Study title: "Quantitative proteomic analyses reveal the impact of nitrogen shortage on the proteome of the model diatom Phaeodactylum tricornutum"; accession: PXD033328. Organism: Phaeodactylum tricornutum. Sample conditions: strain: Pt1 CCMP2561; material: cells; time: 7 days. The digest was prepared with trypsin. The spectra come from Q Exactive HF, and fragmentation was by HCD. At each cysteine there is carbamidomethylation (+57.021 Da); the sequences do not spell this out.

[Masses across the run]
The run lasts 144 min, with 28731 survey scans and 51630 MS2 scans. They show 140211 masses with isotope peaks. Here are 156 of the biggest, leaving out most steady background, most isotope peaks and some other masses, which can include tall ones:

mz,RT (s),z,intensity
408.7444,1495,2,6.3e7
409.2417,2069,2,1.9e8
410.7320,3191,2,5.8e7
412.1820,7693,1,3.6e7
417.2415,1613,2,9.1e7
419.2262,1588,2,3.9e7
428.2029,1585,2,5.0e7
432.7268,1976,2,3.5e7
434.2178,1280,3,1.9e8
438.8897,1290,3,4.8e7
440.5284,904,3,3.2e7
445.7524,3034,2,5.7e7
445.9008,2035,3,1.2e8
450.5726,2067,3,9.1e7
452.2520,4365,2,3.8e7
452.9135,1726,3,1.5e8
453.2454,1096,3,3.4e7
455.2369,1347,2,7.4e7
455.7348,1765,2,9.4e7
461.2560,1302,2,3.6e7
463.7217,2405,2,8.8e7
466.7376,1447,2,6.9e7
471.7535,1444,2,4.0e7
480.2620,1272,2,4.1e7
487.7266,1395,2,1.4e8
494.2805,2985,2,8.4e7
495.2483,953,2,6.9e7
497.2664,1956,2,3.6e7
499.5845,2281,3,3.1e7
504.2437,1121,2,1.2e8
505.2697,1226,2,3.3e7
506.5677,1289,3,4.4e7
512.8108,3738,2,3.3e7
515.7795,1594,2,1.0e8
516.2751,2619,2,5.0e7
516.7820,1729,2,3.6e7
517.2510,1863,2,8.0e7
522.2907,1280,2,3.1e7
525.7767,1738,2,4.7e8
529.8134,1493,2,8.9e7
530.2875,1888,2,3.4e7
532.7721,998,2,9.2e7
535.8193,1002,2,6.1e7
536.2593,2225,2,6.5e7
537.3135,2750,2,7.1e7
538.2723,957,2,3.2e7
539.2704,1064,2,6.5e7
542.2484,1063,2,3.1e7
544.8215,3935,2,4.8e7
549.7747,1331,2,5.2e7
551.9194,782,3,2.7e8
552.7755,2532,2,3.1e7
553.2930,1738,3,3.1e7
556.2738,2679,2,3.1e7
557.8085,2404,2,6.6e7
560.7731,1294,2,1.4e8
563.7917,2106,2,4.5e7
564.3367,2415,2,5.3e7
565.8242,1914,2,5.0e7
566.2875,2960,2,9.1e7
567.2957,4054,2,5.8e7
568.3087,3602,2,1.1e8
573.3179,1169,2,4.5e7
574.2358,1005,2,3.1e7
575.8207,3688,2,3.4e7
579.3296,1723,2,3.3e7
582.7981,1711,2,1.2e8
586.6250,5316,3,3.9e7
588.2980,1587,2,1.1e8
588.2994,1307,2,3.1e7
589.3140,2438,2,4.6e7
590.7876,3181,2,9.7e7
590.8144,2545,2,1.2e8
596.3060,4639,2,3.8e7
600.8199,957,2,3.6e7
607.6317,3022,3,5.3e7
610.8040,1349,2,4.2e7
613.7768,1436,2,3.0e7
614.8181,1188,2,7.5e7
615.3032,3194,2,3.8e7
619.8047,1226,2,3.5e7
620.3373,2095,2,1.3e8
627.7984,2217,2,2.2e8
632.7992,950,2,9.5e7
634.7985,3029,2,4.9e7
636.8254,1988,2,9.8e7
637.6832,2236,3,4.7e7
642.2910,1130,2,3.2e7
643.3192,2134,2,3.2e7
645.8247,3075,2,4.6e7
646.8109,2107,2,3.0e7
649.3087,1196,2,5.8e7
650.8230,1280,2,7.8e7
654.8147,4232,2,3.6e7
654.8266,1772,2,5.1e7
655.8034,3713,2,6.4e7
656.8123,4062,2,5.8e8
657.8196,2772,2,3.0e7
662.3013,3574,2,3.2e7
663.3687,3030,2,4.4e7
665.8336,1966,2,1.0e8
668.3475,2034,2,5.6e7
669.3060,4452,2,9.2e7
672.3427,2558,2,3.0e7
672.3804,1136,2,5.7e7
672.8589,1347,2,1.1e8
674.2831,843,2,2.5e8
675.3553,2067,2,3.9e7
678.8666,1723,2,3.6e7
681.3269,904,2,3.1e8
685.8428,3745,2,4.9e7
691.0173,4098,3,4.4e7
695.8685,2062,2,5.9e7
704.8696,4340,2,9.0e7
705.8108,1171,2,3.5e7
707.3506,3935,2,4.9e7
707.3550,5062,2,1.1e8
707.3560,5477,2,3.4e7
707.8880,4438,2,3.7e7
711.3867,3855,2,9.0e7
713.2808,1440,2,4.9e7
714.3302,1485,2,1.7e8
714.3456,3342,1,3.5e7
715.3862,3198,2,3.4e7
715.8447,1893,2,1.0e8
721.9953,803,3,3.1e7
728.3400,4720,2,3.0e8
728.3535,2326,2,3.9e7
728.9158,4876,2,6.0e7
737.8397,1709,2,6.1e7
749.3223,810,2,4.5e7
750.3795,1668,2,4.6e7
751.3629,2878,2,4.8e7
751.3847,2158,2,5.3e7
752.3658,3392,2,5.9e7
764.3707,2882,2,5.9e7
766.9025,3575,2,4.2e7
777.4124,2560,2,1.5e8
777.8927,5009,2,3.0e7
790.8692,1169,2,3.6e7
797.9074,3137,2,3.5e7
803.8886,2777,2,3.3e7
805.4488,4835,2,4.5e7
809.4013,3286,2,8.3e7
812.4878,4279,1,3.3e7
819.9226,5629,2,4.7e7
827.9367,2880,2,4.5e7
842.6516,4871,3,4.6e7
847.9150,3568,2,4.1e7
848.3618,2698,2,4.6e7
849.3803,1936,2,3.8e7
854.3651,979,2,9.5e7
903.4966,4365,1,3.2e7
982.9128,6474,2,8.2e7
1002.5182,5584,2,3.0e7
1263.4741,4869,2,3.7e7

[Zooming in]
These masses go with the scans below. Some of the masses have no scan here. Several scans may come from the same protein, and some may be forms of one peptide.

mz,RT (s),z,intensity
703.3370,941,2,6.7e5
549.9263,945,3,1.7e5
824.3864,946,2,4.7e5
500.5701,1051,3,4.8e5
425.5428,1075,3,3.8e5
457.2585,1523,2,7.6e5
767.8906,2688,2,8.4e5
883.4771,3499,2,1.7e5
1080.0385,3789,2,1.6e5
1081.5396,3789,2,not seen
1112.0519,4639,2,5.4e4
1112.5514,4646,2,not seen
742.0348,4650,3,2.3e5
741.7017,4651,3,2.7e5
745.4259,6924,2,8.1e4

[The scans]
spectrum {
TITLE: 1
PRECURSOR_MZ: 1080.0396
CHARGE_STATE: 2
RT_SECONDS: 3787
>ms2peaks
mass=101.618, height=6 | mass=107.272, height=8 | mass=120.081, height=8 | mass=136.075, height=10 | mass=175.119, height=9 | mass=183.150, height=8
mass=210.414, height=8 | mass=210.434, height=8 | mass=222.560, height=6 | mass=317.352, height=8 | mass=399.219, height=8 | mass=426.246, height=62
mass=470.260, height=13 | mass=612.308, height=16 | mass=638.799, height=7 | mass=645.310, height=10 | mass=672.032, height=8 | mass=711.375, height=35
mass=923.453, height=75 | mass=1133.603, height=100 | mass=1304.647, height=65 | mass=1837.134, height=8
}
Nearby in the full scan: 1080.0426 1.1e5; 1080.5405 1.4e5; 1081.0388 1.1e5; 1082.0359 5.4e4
Possible sequences:
- VGIENDQVGNPLPDVGEPGPR (confidence 90%)
From: Uncharacterized protein (PHATRDRAFT_45587, B7FY67)
Peaks accounted for:
y1 175.12
y4 426.25
y6 612.31
y7 711.38
y9 923.45
y11 1133.60
y13 1304.65
b4 399.22

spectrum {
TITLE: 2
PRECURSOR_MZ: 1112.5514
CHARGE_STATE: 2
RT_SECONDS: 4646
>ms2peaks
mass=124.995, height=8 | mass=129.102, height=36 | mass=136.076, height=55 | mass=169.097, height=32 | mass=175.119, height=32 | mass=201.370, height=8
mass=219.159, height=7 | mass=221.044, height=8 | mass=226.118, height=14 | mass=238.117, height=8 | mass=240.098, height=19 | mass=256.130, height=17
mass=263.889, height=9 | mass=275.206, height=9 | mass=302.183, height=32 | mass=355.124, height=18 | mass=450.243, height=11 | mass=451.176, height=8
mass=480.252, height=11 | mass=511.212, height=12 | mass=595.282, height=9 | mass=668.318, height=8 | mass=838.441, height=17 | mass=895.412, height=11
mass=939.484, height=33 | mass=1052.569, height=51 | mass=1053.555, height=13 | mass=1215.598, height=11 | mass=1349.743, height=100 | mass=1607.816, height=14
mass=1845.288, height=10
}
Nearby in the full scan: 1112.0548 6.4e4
Possible sequences:
- TEPASEGSNPSILTSTSLAGFR with an M+2 precursor (confidence 90%)
From: Uncharacterized protein (PHATRDRAFT_45587, B7FY67)
Peaks accounted for:
y1 175.12
y4 450.24
y8 838.44
y9 939.48
y10 1052.57
y13 1349.74
y16 1607.82
internal PA 169.10
internal PAS-H2O 238.12
internal PAS 256.13

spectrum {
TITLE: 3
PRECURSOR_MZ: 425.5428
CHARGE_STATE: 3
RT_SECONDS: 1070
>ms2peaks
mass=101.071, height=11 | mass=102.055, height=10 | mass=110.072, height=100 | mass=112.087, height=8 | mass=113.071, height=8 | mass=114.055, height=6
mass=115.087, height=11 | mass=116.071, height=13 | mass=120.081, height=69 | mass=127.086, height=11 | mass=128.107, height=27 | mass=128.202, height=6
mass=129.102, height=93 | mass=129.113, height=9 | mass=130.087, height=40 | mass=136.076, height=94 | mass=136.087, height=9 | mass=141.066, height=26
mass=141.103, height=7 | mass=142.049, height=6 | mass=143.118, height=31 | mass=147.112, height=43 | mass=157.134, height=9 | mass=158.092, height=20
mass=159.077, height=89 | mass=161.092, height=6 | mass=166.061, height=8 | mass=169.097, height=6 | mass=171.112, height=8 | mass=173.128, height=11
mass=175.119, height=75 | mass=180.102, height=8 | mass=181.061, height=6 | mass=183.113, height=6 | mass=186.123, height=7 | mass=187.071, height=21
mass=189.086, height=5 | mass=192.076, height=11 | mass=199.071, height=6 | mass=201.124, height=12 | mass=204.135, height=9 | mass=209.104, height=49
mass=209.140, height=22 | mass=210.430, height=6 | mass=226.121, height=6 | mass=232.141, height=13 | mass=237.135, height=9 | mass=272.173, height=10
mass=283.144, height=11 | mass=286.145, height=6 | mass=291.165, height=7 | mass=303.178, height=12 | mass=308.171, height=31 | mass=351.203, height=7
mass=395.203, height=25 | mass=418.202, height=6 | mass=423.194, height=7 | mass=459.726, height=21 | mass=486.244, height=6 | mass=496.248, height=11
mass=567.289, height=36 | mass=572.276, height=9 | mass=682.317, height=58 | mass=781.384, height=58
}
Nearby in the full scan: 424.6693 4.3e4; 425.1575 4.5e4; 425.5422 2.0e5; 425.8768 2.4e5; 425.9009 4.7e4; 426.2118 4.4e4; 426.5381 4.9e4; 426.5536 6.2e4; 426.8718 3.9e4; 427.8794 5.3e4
Possible sequences:
- DAVAHVDATYGR (confidence 99%)
From: 2,4-dienoyl-CoA reductase [(3E)-enoyl-CoA-producing] (PTTT1_LOCUS52646, A0A8J9X8L1)
Peaks accounted for:
y1 175.12
y2 232.14
y3 395.20
y4 496.25
y5 567.29
y6 682.32
y7 781.38
y8(2+) 459.73
b2 187.07
b3 286.15
y1-NH3 158.09
y9-H2O(2+) 486.24
a2 159.08
internal AV-CO 143.12
internal AV 171.11
internal AH 209.10
internal HV-CO 209.14
internal HV 237.14
internal VAH 308.17
immonium H 110.07
immonium R-NH3 112.09
immonium R 129.11
immonium Y 136.08

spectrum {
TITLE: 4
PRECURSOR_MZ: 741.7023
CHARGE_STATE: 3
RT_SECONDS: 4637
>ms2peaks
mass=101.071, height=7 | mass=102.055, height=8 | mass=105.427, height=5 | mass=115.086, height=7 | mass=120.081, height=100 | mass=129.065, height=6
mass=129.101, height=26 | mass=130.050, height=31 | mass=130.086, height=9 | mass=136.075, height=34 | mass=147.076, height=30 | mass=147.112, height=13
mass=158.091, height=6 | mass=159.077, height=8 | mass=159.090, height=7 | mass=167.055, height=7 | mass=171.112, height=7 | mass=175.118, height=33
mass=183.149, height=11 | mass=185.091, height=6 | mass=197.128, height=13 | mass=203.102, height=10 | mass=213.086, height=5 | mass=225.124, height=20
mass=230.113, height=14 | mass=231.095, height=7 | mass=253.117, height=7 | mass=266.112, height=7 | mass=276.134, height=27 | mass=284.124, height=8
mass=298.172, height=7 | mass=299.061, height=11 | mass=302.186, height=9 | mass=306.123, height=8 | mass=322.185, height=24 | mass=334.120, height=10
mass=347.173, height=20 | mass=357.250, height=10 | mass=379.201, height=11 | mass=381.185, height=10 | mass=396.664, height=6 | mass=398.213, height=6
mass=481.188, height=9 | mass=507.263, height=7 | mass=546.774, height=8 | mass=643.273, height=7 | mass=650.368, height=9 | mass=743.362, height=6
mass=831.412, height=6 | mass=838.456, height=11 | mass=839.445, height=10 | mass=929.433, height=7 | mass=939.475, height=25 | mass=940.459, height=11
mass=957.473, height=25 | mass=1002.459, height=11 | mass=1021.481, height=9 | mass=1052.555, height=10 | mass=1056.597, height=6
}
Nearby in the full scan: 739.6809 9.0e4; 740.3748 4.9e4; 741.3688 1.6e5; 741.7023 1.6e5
Possible sequences:
- TEPASEGSNPSILTSTSLAGFR with an M+1 precursor (confidence 85%)
From: Uncharacterized protein (PHATRDRAFT_45587, B7FY67)
Peaks accounted for:
y1 175.12
y2 322.19
y3 379.20
y6 650.37
y8 838.46
y9 939.48
y10 1052.56
b2 231.10
y1-NH3 158.09
b2-H2O 213.09
a2 203.10
internal AGF 276.13
internal PSI 298.17
immonium E 102.06
immonium F 120.08

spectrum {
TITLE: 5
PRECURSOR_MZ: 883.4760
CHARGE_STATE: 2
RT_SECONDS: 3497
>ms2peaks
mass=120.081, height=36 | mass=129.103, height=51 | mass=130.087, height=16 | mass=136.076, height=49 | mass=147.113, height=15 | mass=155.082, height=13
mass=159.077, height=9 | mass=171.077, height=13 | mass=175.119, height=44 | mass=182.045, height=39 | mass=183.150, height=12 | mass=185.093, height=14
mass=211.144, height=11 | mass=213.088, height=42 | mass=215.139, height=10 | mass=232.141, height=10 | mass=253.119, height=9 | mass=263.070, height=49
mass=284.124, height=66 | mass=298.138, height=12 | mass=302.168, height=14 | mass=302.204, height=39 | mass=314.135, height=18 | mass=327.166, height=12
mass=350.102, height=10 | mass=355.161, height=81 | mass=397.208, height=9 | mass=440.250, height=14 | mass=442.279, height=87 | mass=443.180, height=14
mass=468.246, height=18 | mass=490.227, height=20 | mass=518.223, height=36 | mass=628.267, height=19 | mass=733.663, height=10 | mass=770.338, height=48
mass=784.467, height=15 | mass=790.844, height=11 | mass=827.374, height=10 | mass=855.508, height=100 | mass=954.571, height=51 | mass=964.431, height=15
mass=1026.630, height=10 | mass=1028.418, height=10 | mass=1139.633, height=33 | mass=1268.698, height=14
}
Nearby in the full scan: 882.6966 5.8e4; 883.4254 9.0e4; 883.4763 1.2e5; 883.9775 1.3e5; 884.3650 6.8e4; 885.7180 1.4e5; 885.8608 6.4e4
Possible sequences:
- LAPDTENAVATQIPLGR (confidence 99%)
From: 2,4-dienoyl-CoA reductase [(3E)-enoyl-CoA-producing] (PTTT1_LOCUS52646, A0A8J9X8L1)
Peaks accounted for:
y1 175.12
y2 232.14
y4 442.28
y7 784.47
y8 855.51
y9 954.57
y12 1268.70
b4 397.21
internal APD 284.12
internal PDT 314.14
internal TQIP 440.25
internal PDTE 443.18

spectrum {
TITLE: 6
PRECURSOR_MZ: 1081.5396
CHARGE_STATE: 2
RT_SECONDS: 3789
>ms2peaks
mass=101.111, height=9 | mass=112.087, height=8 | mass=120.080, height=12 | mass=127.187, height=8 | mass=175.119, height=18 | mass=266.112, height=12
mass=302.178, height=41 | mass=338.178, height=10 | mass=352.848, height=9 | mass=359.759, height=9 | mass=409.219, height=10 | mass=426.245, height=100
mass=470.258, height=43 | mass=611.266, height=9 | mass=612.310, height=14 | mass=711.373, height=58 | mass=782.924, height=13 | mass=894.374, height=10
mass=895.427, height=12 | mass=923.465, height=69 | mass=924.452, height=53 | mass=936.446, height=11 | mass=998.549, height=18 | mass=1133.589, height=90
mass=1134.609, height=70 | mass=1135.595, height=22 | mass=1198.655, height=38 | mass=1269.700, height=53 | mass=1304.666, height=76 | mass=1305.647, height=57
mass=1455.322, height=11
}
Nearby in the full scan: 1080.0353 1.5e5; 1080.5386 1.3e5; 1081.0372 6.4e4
Possible sequences:
- VGIENDQVGNPLPDVGEPGPR with an M+3 precursor (confidence 40%)
- VGIENDQVGN(deam)PLPDVGEPGPR with an M+2 precursor (confidence 25%)
- VGIEN(deam)DQVGNPLPDVGEPGPR with an M+2 precursor (confidence 15%)
A deamidated peptide is hard to tell from a heavier isotope of the unmodified one.
From: Uncharacterized protein (PHATRDRAFT_45587, B7FY67)
Peaks accounted for (top candidate):
y1 175.12
y4 426.25
y6 612.31
y7 711.37
y9 923.47
y11 1133.59
y13 1304.67
y4-NH3 409.22
y18-H2O(2+) 936.45
b6-NH3 611.27
b9-NH3 895.43
immonium R-NH3 112.09

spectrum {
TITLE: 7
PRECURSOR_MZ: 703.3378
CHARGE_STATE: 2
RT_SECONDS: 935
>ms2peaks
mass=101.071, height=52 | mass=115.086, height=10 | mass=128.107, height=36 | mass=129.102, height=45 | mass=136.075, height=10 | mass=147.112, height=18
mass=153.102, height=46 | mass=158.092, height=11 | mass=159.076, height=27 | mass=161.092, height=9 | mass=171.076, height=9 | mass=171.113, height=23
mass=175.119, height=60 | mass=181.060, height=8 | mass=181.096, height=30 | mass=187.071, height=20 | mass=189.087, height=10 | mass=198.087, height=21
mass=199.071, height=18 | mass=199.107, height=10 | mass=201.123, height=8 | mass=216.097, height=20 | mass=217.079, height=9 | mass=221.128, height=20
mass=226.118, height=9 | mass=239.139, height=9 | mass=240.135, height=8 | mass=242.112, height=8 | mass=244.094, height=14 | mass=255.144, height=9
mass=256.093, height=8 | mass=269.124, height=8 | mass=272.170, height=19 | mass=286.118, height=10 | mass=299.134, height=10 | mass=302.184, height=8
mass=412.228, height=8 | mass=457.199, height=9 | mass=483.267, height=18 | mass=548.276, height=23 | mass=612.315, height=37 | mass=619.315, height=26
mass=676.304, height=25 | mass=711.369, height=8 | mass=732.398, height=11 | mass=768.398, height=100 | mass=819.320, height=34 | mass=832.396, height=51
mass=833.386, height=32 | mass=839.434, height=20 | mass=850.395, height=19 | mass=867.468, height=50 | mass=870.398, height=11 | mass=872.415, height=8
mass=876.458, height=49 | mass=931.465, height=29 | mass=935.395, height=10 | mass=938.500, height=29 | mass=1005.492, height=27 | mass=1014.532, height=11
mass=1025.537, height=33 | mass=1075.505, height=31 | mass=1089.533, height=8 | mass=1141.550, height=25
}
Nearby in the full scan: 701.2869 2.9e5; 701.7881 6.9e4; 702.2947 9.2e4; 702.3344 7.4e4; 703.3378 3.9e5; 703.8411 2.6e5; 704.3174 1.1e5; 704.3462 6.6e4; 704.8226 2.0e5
Possible sequences:
- TSQSAVGVEAGM(ox)PR (confidence 99%)
From: Uncharacterized protein (PHATRDRAFT_45587, B7FY67)
Peaks accounted for:
y1 175.12
y2 272.17
y6 676.30
y8 832.40
y9 931.47
y11 1089.53
b2 189.09
y1-NH3 158.09
y2-NH3 255.14
y4-CH4SO 412.23
y5-CH4SO 483.27
y8-CH4SO 768.40
y9-CH4SO 867.47
y10-CH4SO 938.50
y11-CH4SO 1025.54
b2-H2O 171.08
b3-H2O 299.13
b5-H2O 457.20
a2 161.09
immonium Q 101.07

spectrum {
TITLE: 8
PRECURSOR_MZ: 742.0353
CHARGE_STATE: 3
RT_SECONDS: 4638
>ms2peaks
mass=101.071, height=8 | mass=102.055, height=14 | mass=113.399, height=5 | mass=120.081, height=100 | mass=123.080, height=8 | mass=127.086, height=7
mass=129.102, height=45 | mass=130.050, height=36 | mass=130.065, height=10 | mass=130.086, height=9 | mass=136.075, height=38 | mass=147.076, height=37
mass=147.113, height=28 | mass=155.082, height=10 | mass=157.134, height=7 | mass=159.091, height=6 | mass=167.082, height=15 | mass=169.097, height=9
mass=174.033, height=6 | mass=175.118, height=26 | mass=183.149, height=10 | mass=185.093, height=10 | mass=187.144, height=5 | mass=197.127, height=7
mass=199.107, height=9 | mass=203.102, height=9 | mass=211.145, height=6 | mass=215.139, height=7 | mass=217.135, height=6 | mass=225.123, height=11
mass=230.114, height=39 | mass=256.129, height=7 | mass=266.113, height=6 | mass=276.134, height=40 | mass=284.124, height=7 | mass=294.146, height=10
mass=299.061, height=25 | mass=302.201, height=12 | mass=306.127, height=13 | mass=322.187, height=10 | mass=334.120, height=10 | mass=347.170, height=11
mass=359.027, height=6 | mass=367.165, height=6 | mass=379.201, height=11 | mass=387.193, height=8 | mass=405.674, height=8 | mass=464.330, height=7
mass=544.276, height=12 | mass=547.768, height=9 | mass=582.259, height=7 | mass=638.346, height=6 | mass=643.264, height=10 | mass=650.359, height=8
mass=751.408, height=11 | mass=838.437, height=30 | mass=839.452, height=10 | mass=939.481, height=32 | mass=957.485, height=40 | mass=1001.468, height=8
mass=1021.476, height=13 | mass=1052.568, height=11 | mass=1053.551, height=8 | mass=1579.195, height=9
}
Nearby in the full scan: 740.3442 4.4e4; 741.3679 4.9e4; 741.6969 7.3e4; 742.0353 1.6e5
Possible sequences:
- TEPASEGSNPSILTSTSLAGFR with an M+2 precursor (confidence 75%)
- TEPASEGSN(deam)PSILTSTSLAGFR with an M+1 precursor (confidence 15%)
A deamidated peptide is hard to tell from a heavier isotope of the unmodified one.
From: Uncharacterized protein (PHATRDRAFT_45587, B7FY67)
Peaks accounted for (top candidate):
y1 175.12
y2 322.19
y6 650.36
y7 751.41
y8 838.44
y9 939.48
y10 1052.57
a2 203.10
internal PAS 256.13
internal AGF 276.13
immonium E 102.06
immonium F 120.08

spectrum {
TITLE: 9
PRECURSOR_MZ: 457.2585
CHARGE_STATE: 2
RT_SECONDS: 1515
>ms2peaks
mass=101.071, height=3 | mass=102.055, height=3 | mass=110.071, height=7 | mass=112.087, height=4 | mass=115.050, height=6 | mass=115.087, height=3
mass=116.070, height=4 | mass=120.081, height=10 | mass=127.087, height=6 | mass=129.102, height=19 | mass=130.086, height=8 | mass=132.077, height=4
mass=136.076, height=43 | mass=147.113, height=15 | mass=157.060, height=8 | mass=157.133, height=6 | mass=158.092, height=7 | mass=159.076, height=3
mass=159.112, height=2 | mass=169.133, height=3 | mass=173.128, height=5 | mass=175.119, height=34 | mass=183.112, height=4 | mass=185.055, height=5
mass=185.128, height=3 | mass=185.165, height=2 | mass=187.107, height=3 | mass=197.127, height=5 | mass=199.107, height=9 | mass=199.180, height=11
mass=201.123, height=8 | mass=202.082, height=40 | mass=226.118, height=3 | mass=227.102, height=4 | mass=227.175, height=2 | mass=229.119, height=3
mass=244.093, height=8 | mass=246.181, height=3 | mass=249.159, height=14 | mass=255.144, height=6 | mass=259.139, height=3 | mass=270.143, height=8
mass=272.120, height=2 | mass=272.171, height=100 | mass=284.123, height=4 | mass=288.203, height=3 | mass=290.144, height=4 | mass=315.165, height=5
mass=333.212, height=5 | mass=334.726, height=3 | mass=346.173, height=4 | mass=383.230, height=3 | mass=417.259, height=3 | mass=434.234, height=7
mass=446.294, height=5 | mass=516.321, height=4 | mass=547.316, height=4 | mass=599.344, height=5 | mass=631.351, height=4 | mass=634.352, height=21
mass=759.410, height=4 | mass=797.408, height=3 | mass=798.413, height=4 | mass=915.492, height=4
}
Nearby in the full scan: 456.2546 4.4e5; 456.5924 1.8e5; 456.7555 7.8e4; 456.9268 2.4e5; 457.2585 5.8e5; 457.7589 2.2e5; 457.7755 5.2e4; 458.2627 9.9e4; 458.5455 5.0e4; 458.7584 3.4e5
Possible sequences: no confident match

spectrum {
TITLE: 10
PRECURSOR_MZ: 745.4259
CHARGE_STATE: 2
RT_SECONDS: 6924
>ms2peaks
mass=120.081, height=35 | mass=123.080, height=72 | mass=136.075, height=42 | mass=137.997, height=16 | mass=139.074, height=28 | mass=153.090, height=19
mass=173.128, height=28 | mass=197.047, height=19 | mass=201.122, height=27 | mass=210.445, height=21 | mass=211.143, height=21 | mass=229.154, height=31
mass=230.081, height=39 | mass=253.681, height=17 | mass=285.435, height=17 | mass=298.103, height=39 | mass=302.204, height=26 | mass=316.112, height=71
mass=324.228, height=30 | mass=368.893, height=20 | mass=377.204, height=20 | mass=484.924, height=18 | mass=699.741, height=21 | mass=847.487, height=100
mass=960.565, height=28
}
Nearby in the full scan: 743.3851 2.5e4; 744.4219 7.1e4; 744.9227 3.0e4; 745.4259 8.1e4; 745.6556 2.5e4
Possible sequences:
- EADVILPLLFETK with an M+2 precursor (confidence 65%)
From: Uncharacterized protein (PHATRDRAFT_45587, B7FY67), if the peptide is right
Peaks accounted for:
y3 377.20
y7 847.49
y8 960.57
b3 316.11
b3-H2O 298.10
internal ILP 324.23
immonium F 120.08

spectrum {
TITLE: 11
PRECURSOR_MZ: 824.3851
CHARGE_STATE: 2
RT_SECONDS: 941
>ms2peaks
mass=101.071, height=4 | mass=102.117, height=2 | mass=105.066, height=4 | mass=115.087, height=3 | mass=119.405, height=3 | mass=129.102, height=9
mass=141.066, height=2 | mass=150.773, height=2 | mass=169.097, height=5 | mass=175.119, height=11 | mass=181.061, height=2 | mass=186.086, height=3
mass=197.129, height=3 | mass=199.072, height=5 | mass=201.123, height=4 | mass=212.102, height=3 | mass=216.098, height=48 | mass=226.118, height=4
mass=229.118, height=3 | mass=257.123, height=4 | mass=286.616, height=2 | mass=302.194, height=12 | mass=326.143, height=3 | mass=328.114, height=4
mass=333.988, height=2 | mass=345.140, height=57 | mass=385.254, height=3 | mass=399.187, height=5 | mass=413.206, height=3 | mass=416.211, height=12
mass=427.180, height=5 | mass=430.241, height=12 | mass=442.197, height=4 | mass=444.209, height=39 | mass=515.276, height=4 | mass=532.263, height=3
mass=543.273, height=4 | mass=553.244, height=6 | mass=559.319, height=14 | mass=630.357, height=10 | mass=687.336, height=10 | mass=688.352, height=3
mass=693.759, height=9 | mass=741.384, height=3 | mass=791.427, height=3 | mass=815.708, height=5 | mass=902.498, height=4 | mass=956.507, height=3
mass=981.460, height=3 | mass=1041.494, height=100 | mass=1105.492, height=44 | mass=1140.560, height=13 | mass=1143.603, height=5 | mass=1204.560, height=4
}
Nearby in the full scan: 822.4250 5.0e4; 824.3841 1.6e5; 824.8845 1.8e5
Possible sequences:
- SQEVVPQESSM(ox)PASR (confidence 90%)
From: Uncharacterized protein (PHATRDRAFT_45587, B7FY67)
Peaks accounted for:
y1 175.12
y4 430.24
y10 1105.49
y10(2+) 553.24
y11 1204.56
b2 216.10
b3 345.14
b4 444.21
b5 543.27
y10-CH4SO 1041.49
y11-CH4SO 1140.56
b2-NH3 199.07
b3-NH3 328.11
b4-NH3 427.18
a4 416.21
internal PA 169.10
internal VP 197.13
internal EV-CO 201.12
internal PQ 226.12
internal EV 229.12
immonium Q 101.07

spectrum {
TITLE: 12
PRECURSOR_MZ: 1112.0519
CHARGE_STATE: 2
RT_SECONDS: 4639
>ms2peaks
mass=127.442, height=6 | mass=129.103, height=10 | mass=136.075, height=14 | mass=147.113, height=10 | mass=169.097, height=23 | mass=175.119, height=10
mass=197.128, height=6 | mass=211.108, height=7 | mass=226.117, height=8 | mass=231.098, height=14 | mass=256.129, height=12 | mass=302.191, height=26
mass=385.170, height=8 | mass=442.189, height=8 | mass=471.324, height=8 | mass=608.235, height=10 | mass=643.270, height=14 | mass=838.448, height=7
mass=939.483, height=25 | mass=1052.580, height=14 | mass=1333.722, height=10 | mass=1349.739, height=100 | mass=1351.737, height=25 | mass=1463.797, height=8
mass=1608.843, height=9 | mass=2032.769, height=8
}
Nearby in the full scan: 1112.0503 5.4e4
Possible sequences:
- TEPASEGSNPSILTSTSLAGFR with an M+1 precursor (confidence 90%)
From: Uncharacterized protein (PHATRDRAFT_45587, B7FY67)
Peaks accounted for:
y1 175.12
y8 838.45
y9 939.48
y10 1052.58
y13 1349.74
y14 1463.80
b2 231.10
internal PA 169.10
internal PAS 256.13
internal EPAS 385.17

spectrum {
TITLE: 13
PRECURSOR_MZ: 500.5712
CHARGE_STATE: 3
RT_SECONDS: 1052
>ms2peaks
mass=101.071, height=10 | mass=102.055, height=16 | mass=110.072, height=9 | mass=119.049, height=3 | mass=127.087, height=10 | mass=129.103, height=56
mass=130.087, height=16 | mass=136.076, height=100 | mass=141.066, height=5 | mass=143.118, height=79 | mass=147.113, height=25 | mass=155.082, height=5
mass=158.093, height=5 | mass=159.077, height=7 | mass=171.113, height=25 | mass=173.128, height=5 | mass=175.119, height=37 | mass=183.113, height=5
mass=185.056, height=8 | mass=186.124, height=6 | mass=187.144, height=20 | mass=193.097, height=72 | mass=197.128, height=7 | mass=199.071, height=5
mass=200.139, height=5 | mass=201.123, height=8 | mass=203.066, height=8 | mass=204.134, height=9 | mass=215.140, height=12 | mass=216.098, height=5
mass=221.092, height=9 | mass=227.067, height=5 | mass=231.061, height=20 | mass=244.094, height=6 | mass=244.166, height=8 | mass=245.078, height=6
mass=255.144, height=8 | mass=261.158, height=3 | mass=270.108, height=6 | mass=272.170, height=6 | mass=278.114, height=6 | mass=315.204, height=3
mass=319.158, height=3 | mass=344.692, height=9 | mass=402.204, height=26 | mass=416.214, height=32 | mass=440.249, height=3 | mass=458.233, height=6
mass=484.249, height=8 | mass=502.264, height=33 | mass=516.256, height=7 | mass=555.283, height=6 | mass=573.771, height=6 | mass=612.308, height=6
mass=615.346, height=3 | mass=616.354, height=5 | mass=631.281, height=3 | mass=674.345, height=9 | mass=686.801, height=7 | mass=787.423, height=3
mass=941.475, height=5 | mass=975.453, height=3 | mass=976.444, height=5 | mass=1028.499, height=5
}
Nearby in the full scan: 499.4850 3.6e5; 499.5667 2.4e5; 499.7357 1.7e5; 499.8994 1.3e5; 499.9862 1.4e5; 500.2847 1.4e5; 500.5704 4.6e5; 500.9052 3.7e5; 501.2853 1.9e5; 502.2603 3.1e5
Possible sequences:
- AVDDASSLEHQAEK (confidence 90%)
From: a variant or close relative of Uncharacterized protein (PHATRDRAFT_45587, B7FY67)
Peaks accounted for:
y1 147.11
y5 612.31
y8 941.48
y9 1028.50
b2 171.11
y1-H2O 129.10
y1-NH3 130.09
a2 143.12
immonium Q 101.07
immonium E 102.06
immonium H 110.07

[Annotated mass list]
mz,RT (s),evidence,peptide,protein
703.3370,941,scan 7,TSQSAVGVEAGM(ox)PR,Uncharacterized protein (B7FY67)
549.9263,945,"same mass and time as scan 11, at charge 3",SQEVVPQESSM(ox)PASR,Uncharacterized protein (B7FY67)
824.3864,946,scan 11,SQEVVPQESSM(ox)PASR,Uncharacterized protein (B7FY67)
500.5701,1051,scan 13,AVDDASSLEHQAEK,a variant or close relative of Uncharacterized protein (B7FY67)
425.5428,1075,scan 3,DAVAHVDATYGR,"2,4-dienoyl-CoA reductase [(3E)-enoyl-CoA-producing] (A0A8J9X8L1)"
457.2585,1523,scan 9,unknown,-
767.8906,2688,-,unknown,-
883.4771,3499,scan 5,LAPDTENAVATQIPLGR,"2,4-dienoyl-CoA reductase [(3E)-enoyl-CoA-producing] (A0A8J9X8L1)"
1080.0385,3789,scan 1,VGIENDQVGNPLPDVGEPGPR,Uncharacterized protein (B7FY67)
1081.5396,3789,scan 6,VGIENDQVGNPLPDVGEPGPR with an M+3 precursor (uncertain),Uncharacterized protein (B7FY67)
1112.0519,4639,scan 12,TEPASEGSNPSILTSTSLAGFR with an M+1 precursor,Uncharacterized protein (B7FY67)
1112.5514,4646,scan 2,TEPASEGSNPSILTSTSLAGFR with an M+2 precursor,Uncharacterized protein (B7FY67)
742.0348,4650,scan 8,TEPASEGSNPSILTSTSLAGFR with an M+2 precursor (uncertain),Uncharacterized protein (B7FY67)
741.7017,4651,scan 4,TEPASEGSNPSILTSTSLAGFR with an M+1 precursor,Uncharacterized protein (B7FY67)
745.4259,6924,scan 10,EADVILPLLFETK with an M+2 precursor (uncertain),"Uncharacterized protein (B7FY67), if the peptide is right"

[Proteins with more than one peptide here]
- Scans 1, 2, 4, 6, 7, 8, 11, 12 and 13: 5 peptides of Uncharacterized protein (PHATRDRAFT_45587, B7FY67) or of its close relatives. Scan 10 may belong here too.
- Scans 3 and 5: 2 peptides of 2,4-dienoyl-CoA reductase [(3E)-enoyl-CoA-producing] (PTTT1_LOCUS52646, A0A8J9X8L1). These scans cover residues 84-95 and 216-232 of its 296 residues.